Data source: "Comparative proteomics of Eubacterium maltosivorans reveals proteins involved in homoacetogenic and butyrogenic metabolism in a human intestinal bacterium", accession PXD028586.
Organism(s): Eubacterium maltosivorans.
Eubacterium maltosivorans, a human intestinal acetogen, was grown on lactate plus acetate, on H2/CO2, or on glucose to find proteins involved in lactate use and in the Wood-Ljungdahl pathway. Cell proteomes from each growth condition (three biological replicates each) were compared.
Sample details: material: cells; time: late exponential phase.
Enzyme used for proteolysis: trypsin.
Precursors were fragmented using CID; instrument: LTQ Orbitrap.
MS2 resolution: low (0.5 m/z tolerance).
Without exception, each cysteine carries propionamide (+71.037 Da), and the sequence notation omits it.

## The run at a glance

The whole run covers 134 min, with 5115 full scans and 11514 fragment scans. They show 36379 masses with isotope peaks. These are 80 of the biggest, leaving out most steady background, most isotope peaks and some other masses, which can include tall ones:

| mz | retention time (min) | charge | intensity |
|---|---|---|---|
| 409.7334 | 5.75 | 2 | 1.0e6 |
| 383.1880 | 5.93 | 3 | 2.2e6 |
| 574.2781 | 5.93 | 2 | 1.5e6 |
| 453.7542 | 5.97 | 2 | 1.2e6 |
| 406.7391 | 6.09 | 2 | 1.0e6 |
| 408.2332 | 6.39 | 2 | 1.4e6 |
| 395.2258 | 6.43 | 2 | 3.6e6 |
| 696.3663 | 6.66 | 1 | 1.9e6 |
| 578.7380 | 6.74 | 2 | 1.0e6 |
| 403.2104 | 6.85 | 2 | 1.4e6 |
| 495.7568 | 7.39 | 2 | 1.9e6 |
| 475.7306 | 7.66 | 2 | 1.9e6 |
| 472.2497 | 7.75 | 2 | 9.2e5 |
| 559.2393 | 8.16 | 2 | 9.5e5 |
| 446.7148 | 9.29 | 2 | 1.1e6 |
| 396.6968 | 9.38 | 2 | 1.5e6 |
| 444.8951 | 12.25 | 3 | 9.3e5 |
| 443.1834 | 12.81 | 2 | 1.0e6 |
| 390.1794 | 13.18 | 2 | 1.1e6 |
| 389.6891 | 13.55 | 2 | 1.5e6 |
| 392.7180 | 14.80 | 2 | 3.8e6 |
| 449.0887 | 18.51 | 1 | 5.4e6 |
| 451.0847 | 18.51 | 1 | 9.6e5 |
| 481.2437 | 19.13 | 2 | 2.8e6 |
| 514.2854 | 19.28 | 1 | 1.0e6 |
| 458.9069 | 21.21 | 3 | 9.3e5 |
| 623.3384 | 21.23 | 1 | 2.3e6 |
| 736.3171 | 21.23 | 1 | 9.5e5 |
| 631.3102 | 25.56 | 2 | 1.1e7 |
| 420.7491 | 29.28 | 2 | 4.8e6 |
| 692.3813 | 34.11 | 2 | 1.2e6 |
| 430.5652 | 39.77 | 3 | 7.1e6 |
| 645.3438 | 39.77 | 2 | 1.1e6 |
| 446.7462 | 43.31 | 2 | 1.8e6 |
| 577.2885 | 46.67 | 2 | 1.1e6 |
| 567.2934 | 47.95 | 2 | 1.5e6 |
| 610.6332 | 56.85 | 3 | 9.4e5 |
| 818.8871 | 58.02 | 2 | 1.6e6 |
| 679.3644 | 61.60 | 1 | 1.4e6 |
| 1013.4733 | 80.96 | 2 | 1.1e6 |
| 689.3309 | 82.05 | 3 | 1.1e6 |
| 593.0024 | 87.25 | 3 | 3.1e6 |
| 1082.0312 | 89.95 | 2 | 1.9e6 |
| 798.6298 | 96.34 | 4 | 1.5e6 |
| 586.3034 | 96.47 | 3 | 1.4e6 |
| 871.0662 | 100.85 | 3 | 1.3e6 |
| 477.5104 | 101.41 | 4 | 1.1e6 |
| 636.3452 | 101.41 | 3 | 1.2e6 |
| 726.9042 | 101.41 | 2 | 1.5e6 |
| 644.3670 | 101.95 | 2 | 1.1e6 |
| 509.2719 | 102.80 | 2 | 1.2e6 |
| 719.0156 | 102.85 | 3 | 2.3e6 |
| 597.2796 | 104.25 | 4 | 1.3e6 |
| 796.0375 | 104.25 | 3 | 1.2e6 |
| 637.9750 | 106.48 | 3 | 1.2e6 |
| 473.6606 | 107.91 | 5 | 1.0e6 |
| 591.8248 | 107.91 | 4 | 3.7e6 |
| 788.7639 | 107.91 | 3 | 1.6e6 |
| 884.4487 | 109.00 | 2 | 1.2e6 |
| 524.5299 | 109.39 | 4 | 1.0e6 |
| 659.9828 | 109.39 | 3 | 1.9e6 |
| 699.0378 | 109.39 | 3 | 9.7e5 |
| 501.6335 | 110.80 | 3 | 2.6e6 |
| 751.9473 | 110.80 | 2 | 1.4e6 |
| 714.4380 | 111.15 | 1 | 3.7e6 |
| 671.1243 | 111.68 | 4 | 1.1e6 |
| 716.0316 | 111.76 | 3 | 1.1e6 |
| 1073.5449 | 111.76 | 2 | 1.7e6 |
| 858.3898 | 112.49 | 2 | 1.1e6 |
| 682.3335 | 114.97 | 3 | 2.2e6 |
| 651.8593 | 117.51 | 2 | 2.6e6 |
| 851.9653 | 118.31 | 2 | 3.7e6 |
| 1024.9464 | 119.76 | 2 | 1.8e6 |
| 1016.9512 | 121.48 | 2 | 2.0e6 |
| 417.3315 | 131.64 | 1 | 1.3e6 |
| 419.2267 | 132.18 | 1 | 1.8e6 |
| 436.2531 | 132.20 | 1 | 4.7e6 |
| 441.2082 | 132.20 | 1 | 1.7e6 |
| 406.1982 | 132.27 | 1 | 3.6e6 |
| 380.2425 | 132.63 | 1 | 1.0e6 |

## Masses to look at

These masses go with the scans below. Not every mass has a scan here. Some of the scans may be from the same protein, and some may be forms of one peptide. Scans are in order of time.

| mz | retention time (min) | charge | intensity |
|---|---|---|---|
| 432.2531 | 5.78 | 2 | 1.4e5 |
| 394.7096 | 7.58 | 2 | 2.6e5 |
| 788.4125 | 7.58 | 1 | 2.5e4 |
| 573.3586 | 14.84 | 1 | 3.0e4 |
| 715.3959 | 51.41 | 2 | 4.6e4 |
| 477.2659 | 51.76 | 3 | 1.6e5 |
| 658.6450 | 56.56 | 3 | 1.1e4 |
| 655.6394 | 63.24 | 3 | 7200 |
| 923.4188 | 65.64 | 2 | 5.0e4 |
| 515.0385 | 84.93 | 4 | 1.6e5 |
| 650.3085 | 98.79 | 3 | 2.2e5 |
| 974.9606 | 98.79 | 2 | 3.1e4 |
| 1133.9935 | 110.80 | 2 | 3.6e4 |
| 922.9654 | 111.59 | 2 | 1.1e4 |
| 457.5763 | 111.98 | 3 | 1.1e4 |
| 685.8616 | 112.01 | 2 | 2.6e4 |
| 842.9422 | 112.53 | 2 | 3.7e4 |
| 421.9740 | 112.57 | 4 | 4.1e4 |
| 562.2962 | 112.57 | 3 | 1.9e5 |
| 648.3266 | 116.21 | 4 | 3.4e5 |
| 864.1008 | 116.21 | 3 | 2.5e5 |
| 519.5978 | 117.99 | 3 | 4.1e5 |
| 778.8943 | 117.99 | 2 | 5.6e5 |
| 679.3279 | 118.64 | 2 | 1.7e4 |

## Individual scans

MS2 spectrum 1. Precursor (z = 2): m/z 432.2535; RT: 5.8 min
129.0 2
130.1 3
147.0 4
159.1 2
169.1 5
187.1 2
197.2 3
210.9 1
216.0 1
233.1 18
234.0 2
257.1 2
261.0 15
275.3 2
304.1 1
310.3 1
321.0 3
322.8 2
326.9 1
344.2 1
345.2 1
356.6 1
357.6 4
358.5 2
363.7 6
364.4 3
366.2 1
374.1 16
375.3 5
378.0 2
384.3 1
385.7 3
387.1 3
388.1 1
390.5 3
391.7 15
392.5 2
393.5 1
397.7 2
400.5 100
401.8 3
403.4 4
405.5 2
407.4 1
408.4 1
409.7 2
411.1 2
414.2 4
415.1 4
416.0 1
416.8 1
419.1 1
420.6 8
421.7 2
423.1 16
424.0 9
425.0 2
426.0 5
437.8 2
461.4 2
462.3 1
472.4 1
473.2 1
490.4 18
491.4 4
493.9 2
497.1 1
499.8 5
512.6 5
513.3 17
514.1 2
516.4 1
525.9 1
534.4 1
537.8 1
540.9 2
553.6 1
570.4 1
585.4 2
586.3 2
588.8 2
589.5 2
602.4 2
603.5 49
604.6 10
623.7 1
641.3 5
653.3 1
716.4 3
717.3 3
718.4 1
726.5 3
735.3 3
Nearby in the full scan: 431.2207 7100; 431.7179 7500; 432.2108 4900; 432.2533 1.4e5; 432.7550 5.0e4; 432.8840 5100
Peak identities: {"147.0": "y(1)+ +K", "403.4": "y(3)+ +QK", "490.4": "y(4)+ +S", "603.5": "y(5)+ +I", "716.4": "y(6)+ +I", "261.0": "b(2)+ +M(ox)I", "374.1": "b(3)+ +I", "461.4": "b(4)+ +S", "717.3": "b(6)+ +QK", "130.1": "y(1)-NH3+", "585.4": "y(5)-H2O+", "233.1": "a(2)+", "423.1": "precursor-H2O++", "491.4": "y(4)+ 13C", "604.6": "y(5)+ 13C", "718.4": "b(6)+ 13C"}
Leading candidate: M(ox)IISQKK - near certain, 99%
Protein: 5,10-methylenetetrahydrofolate reductase (CPZ25_011930, A0A4P9C970)

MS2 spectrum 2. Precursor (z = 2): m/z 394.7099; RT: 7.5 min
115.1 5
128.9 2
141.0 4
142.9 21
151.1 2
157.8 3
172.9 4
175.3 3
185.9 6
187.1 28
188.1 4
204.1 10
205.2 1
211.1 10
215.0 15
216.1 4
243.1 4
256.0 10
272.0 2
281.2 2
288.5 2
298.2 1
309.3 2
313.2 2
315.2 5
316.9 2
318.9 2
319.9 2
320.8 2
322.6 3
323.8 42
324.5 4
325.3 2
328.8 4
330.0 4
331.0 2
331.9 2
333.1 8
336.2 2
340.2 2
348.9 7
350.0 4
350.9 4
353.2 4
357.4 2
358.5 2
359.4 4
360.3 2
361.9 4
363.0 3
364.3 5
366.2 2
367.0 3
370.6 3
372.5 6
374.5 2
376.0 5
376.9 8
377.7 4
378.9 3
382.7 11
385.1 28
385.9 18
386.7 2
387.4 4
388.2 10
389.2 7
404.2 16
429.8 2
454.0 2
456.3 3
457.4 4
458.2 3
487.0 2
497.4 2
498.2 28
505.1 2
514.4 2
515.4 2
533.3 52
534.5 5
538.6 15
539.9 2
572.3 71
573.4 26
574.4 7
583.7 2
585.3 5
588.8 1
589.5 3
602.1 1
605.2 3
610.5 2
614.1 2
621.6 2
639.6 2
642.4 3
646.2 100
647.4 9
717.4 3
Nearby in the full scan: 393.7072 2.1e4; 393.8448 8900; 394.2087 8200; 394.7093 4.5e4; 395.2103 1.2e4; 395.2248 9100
Peak identities: {"204.1": "y(2)+ +GK", "333.1": "y(3)+ +E", "404.2": "y(4)+ +A", "533.3": "y(5)+ +E", "646.2": "y(6)+ +L", "323.8": "y(6)++", "717.4": "y(7)+ +A", "142.9": "b(2)+ +AA", "256.0": "b(3)+ +L", "385.1": "b(4)+ +E", "585.3": "b(6)+ +AE", "187.1": "y(2)-NH3+", "115.1": "a(2)+", "534.5": "y(5)+ 13C", "647.4": "y(6)+ 13C"}
Leading candidate: AALEAEGK - near certain, 99%
Protein: 5,10-methylenetetrahydrofolate reductase (CPZ25_011930, A0A4P9C970)

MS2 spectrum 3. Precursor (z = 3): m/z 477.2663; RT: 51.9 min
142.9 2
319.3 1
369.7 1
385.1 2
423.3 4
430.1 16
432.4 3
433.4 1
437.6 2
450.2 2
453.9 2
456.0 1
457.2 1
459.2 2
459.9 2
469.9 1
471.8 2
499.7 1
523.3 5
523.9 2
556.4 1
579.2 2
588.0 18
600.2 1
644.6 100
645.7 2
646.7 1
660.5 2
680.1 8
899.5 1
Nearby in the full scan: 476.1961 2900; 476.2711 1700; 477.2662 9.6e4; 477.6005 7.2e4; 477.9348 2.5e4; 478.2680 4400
Peak identities: {"432.4": "y(4)+", "660.5": "y(6)+ +EV", "423.3": "y(8)++ +GK", "523.3": "y(10)++ +AE", "588.0": "y(11)++ +E", "644.6": "y(12)++ +L", "430.1": "y(12)+++", "680.1": "y(13)++ +A", "899.5": "b(9)+", "450.2": "b(9)++"}
Leading candidate: AALEAEGKEVLATK - near certain, 99%
Protein: 5,10-methylenetetrahydrofolate reductase (CPZ25_011930, A0A4P9C970)

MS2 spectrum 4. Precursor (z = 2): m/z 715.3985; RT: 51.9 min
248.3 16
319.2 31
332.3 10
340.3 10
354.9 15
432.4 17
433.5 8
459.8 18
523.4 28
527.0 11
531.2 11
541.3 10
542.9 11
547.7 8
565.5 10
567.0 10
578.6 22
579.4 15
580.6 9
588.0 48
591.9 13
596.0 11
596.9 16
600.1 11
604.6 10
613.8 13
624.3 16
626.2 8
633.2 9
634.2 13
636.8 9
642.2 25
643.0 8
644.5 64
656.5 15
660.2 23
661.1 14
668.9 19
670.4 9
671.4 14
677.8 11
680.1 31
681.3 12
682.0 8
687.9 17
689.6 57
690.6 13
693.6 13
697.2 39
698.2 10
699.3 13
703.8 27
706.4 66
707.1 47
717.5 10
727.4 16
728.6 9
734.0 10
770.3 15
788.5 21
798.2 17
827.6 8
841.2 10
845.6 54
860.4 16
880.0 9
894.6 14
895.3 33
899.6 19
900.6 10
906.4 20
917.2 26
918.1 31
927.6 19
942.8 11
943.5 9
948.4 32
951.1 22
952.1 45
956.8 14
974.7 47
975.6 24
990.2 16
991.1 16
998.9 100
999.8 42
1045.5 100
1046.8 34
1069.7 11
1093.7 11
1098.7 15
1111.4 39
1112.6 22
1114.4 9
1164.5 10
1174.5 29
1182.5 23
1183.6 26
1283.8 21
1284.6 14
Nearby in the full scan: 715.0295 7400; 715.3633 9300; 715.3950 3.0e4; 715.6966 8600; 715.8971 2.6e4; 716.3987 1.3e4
The same neutral mass as scan 3, at another charge and at about the same time. Shared peaks include that scan's b(9)+, y(4)+, y(6)+, y(11)++, y(12)++ and y(13)++.
Peak identities: {"248.3": "y(2)+ +TK", "319.2": "y(3)+ +A", "432.4": "y(4)+ +L", "531.2": "y(5)+ +V", "660.2": "y(6)+ +E", "788.5": "y(7)+ +K", "845.6": "y(8)+ +G", "974.7": "y(9)+ +E", "1045.5": "y(10)+ +A", "1174.5": "y(11)+ +E", "588.0": "y(11)++", "644.5": "y(12)++ +L", "680.1": "y(13)++ +A", "642.2": "b(7)+", "770.3": "b(8)+ +K", "899.6": "b(9)+ +E", "1111.4": "b(11)+ +VL", "1182.5": "b(12)+ +A", "1283.8": "b(13)+ +T", "624.3": "b(7)-H2O+", "1164.5": "b(12)-H2O+", "706.4": "precursor-H2O++", "900.6": "b(9)+ 13C", "975.6": "y(9)+ 13C", "1112.6": "b(11)+ 13C", "1284.6": "b(13)+ 13C"}
Leading candidate: AALEAEGKEVLATK - near certain, 99%
Protein: 5,10-methylenetetrahydrofolate reductase (CPZ25_011930, A0A4P9C970)

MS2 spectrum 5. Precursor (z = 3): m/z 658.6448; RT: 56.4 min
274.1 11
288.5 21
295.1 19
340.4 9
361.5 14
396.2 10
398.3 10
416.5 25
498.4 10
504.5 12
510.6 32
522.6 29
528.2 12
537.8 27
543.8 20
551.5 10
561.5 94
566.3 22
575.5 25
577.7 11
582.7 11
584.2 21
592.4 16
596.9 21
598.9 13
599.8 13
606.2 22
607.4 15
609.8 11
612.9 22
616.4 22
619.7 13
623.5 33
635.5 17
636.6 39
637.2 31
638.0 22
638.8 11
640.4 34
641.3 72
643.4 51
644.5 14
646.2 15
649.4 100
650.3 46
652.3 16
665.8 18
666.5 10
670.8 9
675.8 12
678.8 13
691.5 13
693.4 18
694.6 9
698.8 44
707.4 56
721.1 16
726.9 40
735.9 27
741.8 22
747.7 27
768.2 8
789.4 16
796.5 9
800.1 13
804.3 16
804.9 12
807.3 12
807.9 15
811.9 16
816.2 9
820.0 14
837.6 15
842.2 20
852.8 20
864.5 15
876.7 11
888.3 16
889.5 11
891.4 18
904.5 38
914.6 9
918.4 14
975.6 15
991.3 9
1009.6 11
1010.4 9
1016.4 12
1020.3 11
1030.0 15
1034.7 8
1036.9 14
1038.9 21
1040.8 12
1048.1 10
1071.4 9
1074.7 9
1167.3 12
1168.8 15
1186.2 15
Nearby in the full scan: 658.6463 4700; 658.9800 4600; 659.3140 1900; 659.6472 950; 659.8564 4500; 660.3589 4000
Peak identities: {"274.1": "y(2)+ +VR", "561.5": "y(5)+ +GET", "807.3": "y(7)+ +FV", "528.2": "y(9)++ +TM(ox)", "726.9": "y(13)++", "804.3": "b(7)+", "510.6": "b(9)++ +DT", "584.2": "b(10)++ +M(ox)", "707.4": "b(12)++ +FV", "735.9": "b(13)++ +G"}
Leading candidate: KETYPANDTM(ox)FVGETVR - near certain, 99%
Protein: 5,10-methylenetetrahydrofolate reductase (CPZ25_011930, A0A4P9C970)

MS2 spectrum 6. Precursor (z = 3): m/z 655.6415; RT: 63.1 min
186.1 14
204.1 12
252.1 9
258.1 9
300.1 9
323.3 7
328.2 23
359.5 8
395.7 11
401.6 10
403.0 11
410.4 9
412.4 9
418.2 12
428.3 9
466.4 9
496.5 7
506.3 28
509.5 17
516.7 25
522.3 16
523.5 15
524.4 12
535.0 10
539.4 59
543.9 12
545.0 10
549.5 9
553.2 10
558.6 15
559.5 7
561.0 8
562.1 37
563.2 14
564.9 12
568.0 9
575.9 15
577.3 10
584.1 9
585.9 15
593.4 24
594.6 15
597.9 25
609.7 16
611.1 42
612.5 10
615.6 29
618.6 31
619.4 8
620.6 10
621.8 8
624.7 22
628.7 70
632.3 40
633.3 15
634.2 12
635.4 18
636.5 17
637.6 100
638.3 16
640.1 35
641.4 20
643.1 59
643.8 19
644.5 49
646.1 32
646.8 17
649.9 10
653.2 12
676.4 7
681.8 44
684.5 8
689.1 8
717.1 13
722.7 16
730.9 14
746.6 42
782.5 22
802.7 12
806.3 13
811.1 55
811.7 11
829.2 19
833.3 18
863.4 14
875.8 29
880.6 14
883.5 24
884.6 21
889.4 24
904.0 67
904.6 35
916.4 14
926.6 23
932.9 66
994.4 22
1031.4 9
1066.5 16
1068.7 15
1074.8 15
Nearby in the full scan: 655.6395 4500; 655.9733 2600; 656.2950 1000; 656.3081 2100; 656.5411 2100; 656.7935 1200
Peak identities: {"204.1": "y(2)+ +GK", "646.1": "y(6)+", "359.5": "y(7)++ +A", "916.4": "y(9)+ +KA", "568.0": "y(11)++ +AM(ox)", "632.3": "y(12)++ +E", "681.8": "y(13)++ +V", "746.6": "y(14)++ +E", "811.1": "y(15)++ +E", "904.0": "y(17)++ +GE", "932.9": "y(18)++ +G", "186.1": "y(2)-H2O+", "684.5": "b(7)-H2O+", "649.9": "precursor-H2O+++"}
Leading candidate: TGGEEEVEAM(ox)KAALEAEGK - near certain, 99%
Protein: 5,10-methylenetetrahydrofolate reductase (CPZ25_011930, A0A4P9C970)

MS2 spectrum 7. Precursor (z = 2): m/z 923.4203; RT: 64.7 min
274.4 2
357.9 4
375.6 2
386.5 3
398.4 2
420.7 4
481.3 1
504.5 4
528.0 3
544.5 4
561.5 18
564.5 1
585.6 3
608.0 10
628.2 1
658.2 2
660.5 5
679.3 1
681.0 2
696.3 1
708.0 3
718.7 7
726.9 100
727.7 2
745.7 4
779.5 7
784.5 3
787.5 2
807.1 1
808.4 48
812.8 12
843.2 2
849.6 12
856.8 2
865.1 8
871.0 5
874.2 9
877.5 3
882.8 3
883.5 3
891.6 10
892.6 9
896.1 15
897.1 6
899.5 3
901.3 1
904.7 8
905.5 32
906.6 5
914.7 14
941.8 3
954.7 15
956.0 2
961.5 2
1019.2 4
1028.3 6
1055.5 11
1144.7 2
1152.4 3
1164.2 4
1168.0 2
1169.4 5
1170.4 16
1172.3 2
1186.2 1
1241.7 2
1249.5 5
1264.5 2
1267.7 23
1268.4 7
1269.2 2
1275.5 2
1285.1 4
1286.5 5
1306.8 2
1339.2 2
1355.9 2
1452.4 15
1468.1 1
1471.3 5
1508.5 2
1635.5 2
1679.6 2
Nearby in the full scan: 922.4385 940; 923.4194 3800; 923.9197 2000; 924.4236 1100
Against scan 5, this peptide measures about 128.09 Da lighter. The peaks in common include that scan's y(2)+, y(5)+ and y(13)++.
Peak identities: {"274.4": "y(2)+ +VR", "504.5": "y(4)+ +ET", "561.5": "y(5)+ +G", "660.5": "y(6)+ +V", "954.7": "y(8)+ +M(ox)F", "1055.5": "y(9)+ +T", "1170.4": "y(10)+ +D", "726.9": "y(13)++ +PAN", "808.4": "y(14)++ +Y", "874.2": "b(8)-H2O+", "1169.4": "b(10)-NH3+", "1267.7": "b(11)-H2O+ or y(11)-NH3+", "914.7": "precursor-H2O++"}
Leading candidate: ETYPANDTM(ox)FVGETVR - near certain, 99%
Protein: 5,10-methylenetetrahydrofolate reductase (CPZ25_011930, A0A4P9C970)

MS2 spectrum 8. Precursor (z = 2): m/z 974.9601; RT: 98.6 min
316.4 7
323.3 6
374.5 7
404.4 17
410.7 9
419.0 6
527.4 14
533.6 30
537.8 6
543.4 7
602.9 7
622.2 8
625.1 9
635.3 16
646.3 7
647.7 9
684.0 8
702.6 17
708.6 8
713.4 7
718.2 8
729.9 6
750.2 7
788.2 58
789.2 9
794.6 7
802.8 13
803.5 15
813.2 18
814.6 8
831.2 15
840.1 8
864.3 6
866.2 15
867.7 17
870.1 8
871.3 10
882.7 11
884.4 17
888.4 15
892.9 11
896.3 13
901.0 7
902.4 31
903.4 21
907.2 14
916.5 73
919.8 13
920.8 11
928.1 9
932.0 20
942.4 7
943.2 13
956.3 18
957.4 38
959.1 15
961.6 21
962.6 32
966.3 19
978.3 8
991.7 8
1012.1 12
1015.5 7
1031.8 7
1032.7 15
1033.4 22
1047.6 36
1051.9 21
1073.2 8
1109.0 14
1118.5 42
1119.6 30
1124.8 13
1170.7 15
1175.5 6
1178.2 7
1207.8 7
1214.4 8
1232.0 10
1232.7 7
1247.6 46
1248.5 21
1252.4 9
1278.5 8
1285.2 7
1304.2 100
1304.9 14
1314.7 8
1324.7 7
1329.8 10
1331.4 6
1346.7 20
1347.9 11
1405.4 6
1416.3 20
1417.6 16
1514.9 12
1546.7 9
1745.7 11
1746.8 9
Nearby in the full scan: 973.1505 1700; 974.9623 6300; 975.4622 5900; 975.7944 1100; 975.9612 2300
Relative to scan 6, this peptide measures about 16.00 Da lighter. The peaks in common include that scan's y(6)+ and y(9)+. Moved by the same mass, divided by the ion's charge: scan 6's y(17)++ to 896.3.
Peak identities: {"404.4": "y(4)+", "646.3": "y(6)+ +LE", "788.2": "y(8)+ +AA", "916.5": "y(9)+ +K", "1047.6": "y(10)+ +M", "1118.5": "y(11)+ +A", "1247.6": "y(12)+ +E", "1346.7": "y(13)+ +V", "867.7": "y(16)++ +EEE", "896.3": "y(17)++ +G", "831.2": "b(8)+", "902.4": "b(9)+ +A", "1033.4": "b(10)+ +M", "1232.7": "b(12)+ +KA", "1745.7": "b(17)+", "813.2": "b(8)-H2O+", "884.4": "b(9)-H2O+", "1015.5": "b(10)-H2O+", "1214.4": "b(12)-H2O+", "966.3": "precursor-H2O++", "789.2": "y(8)+ 13C", "903.4": "b(9)+ 13C", "1119.6": "y(11)+ 13C", "1248.5": "y(12)+ 13C", "1347.9": "y(13)+ 13C", "1746.8": "b(17)+ 13C"}
Leading candidate: TGGEEEVEAMKAALEAEGK - near certain, 99%
Protein: 5,10-methylenetetrahydrofolate reductase (CPZ25_011930, A0A4P9C970)

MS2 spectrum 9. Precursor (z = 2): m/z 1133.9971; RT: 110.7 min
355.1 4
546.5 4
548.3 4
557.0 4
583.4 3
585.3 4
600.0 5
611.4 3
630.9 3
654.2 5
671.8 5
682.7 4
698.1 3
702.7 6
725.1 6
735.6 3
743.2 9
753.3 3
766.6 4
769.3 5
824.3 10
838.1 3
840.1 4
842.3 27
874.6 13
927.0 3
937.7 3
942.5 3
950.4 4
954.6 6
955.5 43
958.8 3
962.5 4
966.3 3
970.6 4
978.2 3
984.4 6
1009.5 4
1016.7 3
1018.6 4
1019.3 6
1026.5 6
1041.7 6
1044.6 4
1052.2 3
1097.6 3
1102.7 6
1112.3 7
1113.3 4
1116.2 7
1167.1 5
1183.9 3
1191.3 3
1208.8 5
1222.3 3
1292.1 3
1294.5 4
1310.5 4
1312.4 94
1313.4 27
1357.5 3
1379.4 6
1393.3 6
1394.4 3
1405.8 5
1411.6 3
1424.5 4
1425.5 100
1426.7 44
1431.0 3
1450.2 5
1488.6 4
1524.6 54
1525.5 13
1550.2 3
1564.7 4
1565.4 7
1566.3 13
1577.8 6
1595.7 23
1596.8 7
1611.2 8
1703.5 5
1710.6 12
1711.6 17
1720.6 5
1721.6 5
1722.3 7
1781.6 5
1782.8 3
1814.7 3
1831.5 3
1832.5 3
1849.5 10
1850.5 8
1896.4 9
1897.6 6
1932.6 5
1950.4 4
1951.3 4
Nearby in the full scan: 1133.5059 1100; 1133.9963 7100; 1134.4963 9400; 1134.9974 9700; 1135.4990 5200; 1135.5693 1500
Peak identities: {"1312.4": "y(12)+", "1425.5": "y(13)+ +L", "1524.6": "y(14)+ +V", "1595.7": "y(15)+ +A", "1710.6": "y(16)+ +D", "1781.6": "y(17)+ +A", "557.0": "b(6)+", "743.2": "b(8)+ +DA", "842.3": "b(9)+ +V", "955.5": "b(10)+ +L", "1849.5": "b(18)+", "654.2": "b(7)-H2O+", "725.1": "b(8)-H2O+", "824.3": "b(9)-H2O+", "1831.5": "b(18)-H2O+", "1313.4": "y(12)+ 13C", "1426.7": "y(13)+ 13C", "1525.5": "y(14)+ 13C", "1596.8": "y(15)+ 13C", "1782.8": "y(17)+ 13C", "1832.5": "b(18)-H2O+ 13C", "1850.5": "b(18)+ 13C"}
Leading candidate: GELADADAVLCM(ox)ACGDGVQTVA - likely, 80%; anything else - long shot, 20%
Protein: 5,10-methylenetetrahydrofolate reductase (CPZ25_011930, A0A4P9C970), if the peptide is right

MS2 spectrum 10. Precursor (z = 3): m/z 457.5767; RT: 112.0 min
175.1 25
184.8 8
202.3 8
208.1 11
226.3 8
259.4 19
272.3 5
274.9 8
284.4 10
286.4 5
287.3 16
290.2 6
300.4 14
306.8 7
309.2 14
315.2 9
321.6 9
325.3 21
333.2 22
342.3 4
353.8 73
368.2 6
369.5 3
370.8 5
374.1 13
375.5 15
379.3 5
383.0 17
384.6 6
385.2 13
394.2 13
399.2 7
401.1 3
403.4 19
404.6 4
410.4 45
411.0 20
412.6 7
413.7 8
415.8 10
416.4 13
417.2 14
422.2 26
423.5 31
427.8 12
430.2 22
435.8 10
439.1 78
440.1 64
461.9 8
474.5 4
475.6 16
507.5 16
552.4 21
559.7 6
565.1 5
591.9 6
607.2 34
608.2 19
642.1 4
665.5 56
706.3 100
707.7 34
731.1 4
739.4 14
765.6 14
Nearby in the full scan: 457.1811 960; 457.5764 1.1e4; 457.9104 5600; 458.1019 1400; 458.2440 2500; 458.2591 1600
Peak identities: {"423.5": "y(3)+ +YLK", "552.4": "y(4)+ +E", "665.5": "y(5)+ +L", "333.2": "y(5)++", "383.0": "y(6)++ +V", "607.2": "b(5)+", "706.3": "b(6)+ +V", "353.8": "b(6)++", "410.4": "b(7)++ +L"}
Leading candidate: KSFEDVLEYLK - very likely, 95%
Protein: 5,10-methylenetetrahydrofolate reductase (CPZ25_011930, A0A4P9C970)

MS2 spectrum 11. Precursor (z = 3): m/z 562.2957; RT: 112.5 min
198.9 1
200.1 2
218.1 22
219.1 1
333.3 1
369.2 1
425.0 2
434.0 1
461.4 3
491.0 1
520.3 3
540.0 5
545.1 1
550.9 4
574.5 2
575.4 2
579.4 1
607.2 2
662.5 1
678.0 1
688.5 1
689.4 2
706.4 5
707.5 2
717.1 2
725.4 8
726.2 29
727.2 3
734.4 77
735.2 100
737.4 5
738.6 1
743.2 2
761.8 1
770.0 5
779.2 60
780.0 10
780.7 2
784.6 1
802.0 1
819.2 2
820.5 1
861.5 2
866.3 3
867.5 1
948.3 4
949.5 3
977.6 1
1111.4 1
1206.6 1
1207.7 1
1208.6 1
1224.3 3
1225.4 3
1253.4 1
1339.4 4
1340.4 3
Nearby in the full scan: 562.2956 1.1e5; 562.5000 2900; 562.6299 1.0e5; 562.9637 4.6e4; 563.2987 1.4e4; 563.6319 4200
Compared with scan 10, the neutral mass is about 314.16 Da heavier. Recurring here: that scan's b(6)+. Moved by the same mass, divided by the ion's charge: scan 10's y(3)+ to 737.4 (y(6)+ here), y(4)+ to 866.3 (y(7)+ here), y(6)++ to 540.0 (y(9)++ here).
Peak identities: {"218.1": "y(2)+ +AK", "461.4": "y(4)+ +KD", "737.4": "y(6)+ +YL", "866.3": "y(7)+ +E", "540.0": "y(9)++ +VL", "735.2": "y(12)++ +FED", "779.2": "y(13)++ +S", "706.4": "b(6)+", "819.2": "b(7)+ +L", "948.3": "b(8)+ +E", "734.4": "b(12)++", "725.4": "b(12)-H2O++", "726.2": "y(12)-H2O++ or b(12)-NH3++", "707.5": "b(6)+ 13C", "949.5": "b(8)+ 13C"}
Leading candidate: KSFEDVLEYLKDAK - near certain, 99%
Protein: 5,10-methylenetetrahydrofolate reductase (CPZ25_011930, A0A4P9C970)

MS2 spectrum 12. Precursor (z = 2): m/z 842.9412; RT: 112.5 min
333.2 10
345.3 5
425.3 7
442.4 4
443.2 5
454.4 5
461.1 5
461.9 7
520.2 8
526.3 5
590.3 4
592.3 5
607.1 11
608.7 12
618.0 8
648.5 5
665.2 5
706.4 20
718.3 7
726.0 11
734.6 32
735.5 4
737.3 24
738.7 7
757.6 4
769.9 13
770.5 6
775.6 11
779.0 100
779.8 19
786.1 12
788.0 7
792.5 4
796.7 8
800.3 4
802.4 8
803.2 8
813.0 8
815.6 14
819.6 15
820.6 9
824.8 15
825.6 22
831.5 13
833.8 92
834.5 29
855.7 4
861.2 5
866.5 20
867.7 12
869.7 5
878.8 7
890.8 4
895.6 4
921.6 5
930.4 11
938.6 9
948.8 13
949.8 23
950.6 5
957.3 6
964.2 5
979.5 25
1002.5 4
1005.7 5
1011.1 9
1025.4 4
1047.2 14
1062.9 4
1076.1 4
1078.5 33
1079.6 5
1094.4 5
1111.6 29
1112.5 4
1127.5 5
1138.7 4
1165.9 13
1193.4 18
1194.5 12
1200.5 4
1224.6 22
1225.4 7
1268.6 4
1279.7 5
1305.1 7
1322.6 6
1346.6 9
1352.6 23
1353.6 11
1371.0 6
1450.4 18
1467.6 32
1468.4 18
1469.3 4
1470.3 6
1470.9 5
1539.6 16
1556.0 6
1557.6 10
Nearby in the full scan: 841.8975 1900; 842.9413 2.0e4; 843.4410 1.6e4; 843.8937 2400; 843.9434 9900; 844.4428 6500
The same neutral mass as scan 11, at another charge and at about the same time. Shared peaks include scan 11's b(6)+, b(7)+, b(12)++, y(4)+, y(6)+, y(7)+ and y(13)++.
Peak identities: {"333.2": "y(3)+ +DAK", "461.1": "y(4)+ +K", "737.3": "y(6)+ +YL", "866.5": "y(7)+ +E", "979.5": "y(8)+ +L", "1078.5": "y(9)+ +V", "1193.4": "y(10)+ +D", "1322.6": "y(11)+ +E", "779.0": "y(13)++ +SF", "607.1": "b(5)+", "706.4": "b(6)+ +V", "819.6": "b(7)+ +L", "1111.6": "b(9)+ +EY", "1224.6": "b(10)+ +L", "1352.6": "b(11)+ +K", "1467.6": "b(12)+ +D", "734.6": "b(12)++", "443.2": "y(4)-H2O+", "345.3": "b(3)-H2O+", "590.3": "b(5)-NH3+", "802.4": "b(7)-NH3+", "930.4": "b(8)-H2O+", "1094.4": "b(9)-NH3+", "769.9": "b(13)++ or y(13)-H2O++", "833.8": "precursor-H2O++", "820.6": "b(7)+ 13C", "867.7": "y(7)+ 13C", "1079.6": "y(9)+ 13C", "1112.5": "b(9)+ 13C", "1194.5": "y(10)+ 13C", "1353.6": "b(11)+ 13C", "1468.4": "b(12)+ 13C"}
Leading candidate: KSFEDVLEYLKDAK - near certain, 99%
Protein: 5,10-methylenetetrahydrofolate reductase (CPZ25_011930, A0A4P9C970)

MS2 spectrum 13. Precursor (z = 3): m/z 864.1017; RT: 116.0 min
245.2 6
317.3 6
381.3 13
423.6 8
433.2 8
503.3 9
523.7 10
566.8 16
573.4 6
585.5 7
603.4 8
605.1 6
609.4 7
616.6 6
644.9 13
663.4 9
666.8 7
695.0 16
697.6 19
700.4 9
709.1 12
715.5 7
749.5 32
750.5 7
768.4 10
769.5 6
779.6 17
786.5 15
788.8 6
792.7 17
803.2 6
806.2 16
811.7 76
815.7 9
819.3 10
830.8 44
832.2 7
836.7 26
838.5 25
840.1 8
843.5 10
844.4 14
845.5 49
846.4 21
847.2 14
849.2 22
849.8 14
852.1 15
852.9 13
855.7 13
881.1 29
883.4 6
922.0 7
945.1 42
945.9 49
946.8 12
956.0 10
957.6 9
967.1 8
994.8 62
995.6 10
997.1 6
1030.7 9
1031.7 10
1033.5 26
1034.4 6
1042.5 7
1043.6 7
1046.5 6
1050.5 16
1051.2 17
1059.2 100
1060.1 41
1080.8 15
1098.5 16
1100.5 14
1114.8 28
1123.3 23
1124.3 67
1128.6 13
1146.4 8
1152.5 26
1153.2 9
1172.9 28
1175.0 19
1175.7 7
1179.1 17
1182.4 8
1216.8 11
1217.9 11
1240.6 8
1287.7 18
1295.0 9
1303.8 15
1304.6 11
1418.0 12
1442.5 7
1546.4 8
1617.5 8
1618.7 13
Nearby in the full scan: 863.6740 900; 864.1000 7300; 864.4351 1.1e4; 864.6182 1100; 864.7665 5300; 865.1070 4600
Against scan 8, the neutral mass is about 641.38 Da heavier. The peaks in common include scan 8's b(10)+. Shifted by that mass, divided by the ion's charge: that scan's y(6)+ to 1287.7 (y(12)+ here), y(17)++ to 1216.8 (y(23)++ here).
Peak identities: {"845.5": "y(8)+", "1287.7": "y(12)+", "715.5": "y(14)++ +AA", "779.6": "y(15)++ +K", "945.1": "y(18)++ +EAM", "994.8": "y(19)++ +V", "1059.2": "y(20)++ +E", "749.5": "y(21)+++ +E", "792.7": "y(22)+++ +E", "1216.8": "y(23)++ +G", "811.7": "y(23)+++", "830.8": "y(24)+++ +G", "603.4": "b(6)+", "1033.5": "b(10)+", "1303.8": "b(13)+ +KAA", "709.1": "b(14)++ +L", "1030.7": "b(20)++", "815.7": "b(24)+++", "1114.8": "y(21)-H2O++", "846.4": "y(8)+ 13C", "1034.4": "b(10)+ 13C"}
Leading candidate: TGGEEEVEAMKAALEAEGKEVLATK - near certain, 99%
Protein: 5,10-methylenetetrahydrofolate reductase (CPZ25_011930, A0A4P9C970)

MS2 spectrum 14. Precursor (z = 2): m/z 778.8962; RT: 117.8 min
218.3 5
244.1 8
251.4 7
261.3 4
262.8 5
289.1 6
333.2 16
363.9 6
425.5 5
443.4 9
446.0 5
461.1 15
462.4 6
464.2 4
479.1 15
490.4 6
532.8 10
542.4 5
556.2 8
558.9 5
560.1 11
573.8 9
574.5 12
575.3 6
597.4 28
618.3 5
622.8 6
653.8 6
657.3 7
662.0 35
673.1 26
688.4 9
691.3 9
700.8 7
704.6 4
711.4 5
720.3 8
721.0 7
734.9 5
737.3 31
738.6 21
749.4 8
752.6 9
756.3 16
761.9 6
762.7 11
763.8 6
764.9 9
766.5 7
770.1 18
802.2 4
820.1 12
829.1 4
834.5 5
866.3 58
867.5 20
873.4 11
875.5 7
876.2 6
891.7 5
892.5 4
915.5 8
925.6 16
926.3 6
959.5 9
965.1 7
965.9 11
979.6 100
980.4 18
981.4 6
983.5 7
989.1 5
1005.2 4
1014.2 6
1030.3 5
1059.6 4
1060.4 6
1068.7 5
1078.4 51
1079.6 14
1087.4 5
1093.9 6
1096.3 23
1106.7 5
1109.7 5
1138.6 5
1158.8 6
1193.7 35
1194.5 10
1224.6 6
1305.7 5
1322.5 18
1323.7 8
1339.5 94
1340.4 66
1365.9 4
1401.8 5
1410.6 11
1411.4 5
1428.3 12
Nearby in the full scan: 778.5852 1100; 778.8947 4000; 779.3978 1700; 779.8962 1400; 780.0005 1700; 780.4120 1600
Compared with scan 11, the neutral mass is about 128.09 Da lighter. Recurring here: that scan's y(6)+ and y(7)+. Moved by the same mass: scan 11's b(7)+ to 691.3 (b(6)+ here), b(8)+ to 820.1 (b(7)+ here), y(4)+ to 333.2 (y(3)+ here).
Peak identities: {"333.2": "y(3)+ +DAK", "737.3": "y(6)+ +YLK", "866.3": "y(7)+ +E", "979.6": "y(8)+ +L", "1078.4": "y(9)+ +V", "1193.7": "y(10)+ +D", "597.4": "y(10)++", "662.0": "y(11)++ +E", "479.1": "b(4)+", "691.3": "b(6)+ +VL", "820.1": "b(7)+ +E", "983.5": "b(8)+ +Y", "1096.3": "b(9)+ +L", "1224.6": "b(10)+ +K", "1339.5": "b(11)+ +D", "1410.6": "b(12)+ +A", "556.2": "y(5)-H2O+", "720.3": "y(6)-NH3+", "1060.4": "y(9)-H2O+", "560.1": "b(5)-H2O+", "673.1": "b(6)-H2O+", "802.2": "b(7)-H2O+", "461.1": "y(4)+ or b(4)-H2O+", "1322.5": "y(11)+ or b(11)-NH3+", "770.1": "precursor-H2O++", "867.5": "y(7)+ 13C", "980.4": "y(8)+ 13C", "1079.6": "y(9)+ 13C", "1194.5": "y(10)+ 13C", "1340.4": "b(11)+ 13C", "1411.4": "b(12)+ 13C"}
Leading candidate: SFEDVLEYLKDAK - near certain, 99%
Protein: 5,10-methylenetetrahydrofolate reductase (CPZ25_011930, A0A4P9C970)

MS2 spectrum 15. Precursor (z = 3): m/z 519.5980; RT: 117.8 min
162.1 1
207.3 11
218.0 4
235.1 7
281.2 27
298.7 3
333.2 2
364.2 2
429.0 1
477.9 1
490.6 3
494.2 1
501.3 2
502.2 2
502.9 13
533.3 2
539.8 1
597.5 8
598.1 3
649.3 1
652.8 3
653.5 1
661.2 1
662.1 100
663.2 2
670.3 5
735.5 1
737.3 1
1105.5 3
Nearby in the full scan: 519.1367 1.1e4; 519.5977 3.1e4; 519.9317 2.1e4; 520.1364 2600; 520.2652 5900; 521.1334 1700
Same neutral mass as scan 14, in a different charge state and at about the same time. The peaks in common include that scan's y(3)+, y(6)+, y(10)++ and y(11)++.
Peak identities: {"333.2": "y(3)+ +DAK", "737.3": "y(6)+ +YLK", "597.5": "y(10)++", "662.1": "y(11)++ +E", "235.1": "b(2)+ +SF", "364.2": "b(3)+ +E", "670.3": "b(11)++", "652.8": "y(11)-H2O++", "207.3": "a(2)+"}
Leading candidate: SFEDVLEYLKDAK - near certain, 99%
Protein: 5,10-methylenetetrahydrofolate reductase (CPZ25_011930, A0A4P9C970)

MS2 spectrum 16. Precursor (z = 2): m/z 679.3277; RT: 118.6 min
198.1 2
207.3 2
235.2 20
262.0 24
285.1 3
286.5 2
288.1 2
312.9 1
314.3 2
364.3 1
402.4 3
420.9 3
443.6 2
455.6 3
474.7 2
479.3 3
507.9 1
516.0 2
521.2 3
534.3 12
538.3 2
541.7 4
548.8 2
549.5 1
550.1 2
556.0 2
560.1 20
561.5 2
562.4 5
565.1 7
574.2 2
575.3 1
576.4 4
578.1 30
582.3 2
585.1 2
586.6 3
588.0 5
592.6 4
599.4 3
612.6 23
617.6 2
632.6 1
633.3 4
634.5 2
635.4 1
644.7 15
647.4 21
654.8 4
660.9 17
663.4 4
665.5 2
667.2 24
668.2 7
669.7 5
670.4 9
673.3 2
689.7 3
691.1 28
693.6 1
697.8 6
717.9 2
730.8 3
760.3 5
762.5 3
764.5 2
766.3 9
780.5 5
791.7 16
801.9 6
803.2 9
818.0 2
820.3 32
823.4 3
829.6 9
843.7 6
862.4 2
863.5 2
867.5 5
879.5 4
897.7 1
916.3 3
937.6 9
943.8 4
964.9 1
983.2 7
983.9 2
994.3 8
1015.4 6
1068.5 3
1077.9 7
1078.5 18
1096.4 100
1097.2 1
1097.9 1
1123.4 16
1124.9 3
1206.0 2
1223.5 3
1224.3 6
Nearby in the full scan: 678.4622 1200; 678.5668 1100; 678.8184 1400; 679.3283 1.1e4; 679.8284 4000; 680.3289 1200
Against scan 14, this peptide measures about 199.14 Da lighter. Shared peaks include scan 14's b(6)+, b(7)+ and b(9)+. Shifted by that mass: that scan's y(6)+ to 538.3 (y(4)+ here), y(7)+ to 667.2 (y(5)+ here), y(10)+ to 994.3 (y(8)+ here).
Peak identities: {"262.0": "y(2)+ +KD", "538.3": "y(4)+ +YL", "667.2": "y(5)+ +E", "994.3": "y(8)+ +DVL", "1123.4": "y(9)+ +E", "578.1": "b(5)+", "691.1": "b(6)+ +L", "820.3": "b(7)+ +E", "1096.4": "b(9)+ +YL", "612.6": "b(10)++ +K", "521.2": "y(4)-NH3+", "862.4": "y(7)-NH3+", "560.1": "b(5)-H2O+", "1078.5": "b(9)-H2O+", "550.1": "a(5)+", "670.4": "precursor-H2O++", "668.2": "y(5)+ 13C", "1097.2": "b(9)+ 13C"}
Leading candidate: SFEDVLEYLKD - near certain, 99%
Protein: 5,10-methylenetetrahydrofolate reductase (CPZ25_011930, A0A4P9C970)

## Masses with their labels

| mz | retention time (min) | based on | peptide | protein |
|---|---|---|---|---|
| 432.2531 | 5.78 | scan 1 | M(ox)IISQKK | 5,10-methylenetetrahydrofolate reductase (A0A4P9C970) |
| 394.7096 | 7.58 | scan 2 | AALEAEGK | 5,10-methylenetetrahydrofolate reductase (A0A4P9C970) |
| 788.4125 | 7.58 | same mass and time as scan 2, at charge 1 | AALEAEGK | 5,10-methylenetetrahydrofolate reductase (A0A4P9C970) |
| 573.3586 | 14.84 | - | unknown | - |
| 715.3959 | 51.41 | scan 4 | AALEAEGKEVLATK | 5,10-methylenetetrahydrofolate reductase (A0A4P9C970) |
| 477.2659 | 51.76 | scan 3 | AALEAEGKEVLATK | 5,10-methylenetetrahydrofolate reductase (A0A4P9C970) |
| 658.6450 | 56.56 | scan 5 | KETYPANDTM(ox)FVGETVR | 5,10-methylenetetrahydrofolate reductase (A0A4P9C970) |
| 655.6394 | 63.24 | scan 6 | TGGEEEVEAM(ox)KAALEAEGK | 5,10-methylenetetrahydrofolate reductase (A0A4P9C970) |
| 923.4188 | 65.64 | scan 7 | ETYPANDTM(ox)FVGETVR | 5,10-methylenetetrahydrofolate reductase (A0A4P9C970) |
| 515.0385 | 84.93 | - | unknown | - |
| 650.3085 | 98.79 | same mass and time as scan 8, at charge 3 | TGGEEEVEAMKAALEAEGK | 5,10-methylenetetrahydrofolate reductase (A0A4P9C970) |
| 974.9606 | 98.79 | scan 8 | TGGEEEVEAMKAALEAEGK | 5,10-methylenetetrahydrofolate reductase (A0A4P9C970) |
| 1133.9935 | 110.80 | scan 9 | GELADADAVLCM(ox)ACGDGVQTVA (uncertain) | 5,10-methylenetetrahydrofolate reductase (A0A4P9C970), if the peptide is right |
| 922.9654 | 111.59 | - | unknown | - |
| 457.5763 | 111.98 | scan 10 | KSFEDVLEYLK | 5,10-methylenetetrahydrofolate reductase (A0A4P9C970) |
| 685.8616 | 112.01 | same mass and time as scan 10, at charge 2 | KSFEDVLEYLK | 5,10-methylenetetrahydrofolate reductase (A0A4P9C970) |
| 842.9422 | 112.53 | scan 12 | KSFEDVLEYLKDAK | 5,10-methylenetetrahydrofolate reductase (A0A4P9C970) |
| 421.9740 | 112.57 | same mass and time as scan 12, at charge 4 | KSFEDVLEYLKDAK | 5,10-methylenetetrahydrofolate reductase (A0A4P9C970) |
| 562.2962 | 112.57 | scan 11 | KSFEDVLEYLKDAK | 5,10-methylenetetrahydrofolate reductase (A0A4P9C970) |
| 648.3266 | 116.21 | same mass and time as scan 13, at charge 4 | TGGEEEVEAMKAALEAEGKEVLATK | 5,10-methylenetetrahydrofolate reductase (A0A4P9C970) |
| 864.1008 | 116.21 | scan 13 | TGGEEEVEAMKAALEAEGKEVLATK | 5,10-methylenetetrahydrofolate reductase (A0A4P9C970) |
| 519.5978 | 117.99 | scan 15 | SFEDVLEYLKDAK | 5,10-methylenetetrahydrofolate reductase (A0A4P9C970) |
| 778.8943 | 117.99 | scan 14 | SFEDVLEYLKDAK | 5,10-methylenetetrahydrofolate reductase (A0A4P9C970) |
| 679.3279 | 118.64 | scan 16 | SFEDVLEYLKD | 5,10-methylenetetrahydrofolate reductase (A0A4P9C970) |

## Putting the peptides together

- Scans 1, 2, 3, 4, 5, 6, 7, 8, 10, 11, 12, 13, 14, 15 and 16: 11 peptides of 5,10-methylenetetrahydrofolate reductase (CPZ25_011930, A0A4P9C970). These scans cover residues 1-20, 36-60 and 106-122 of its 221 residues. Scan 9 may belong here too.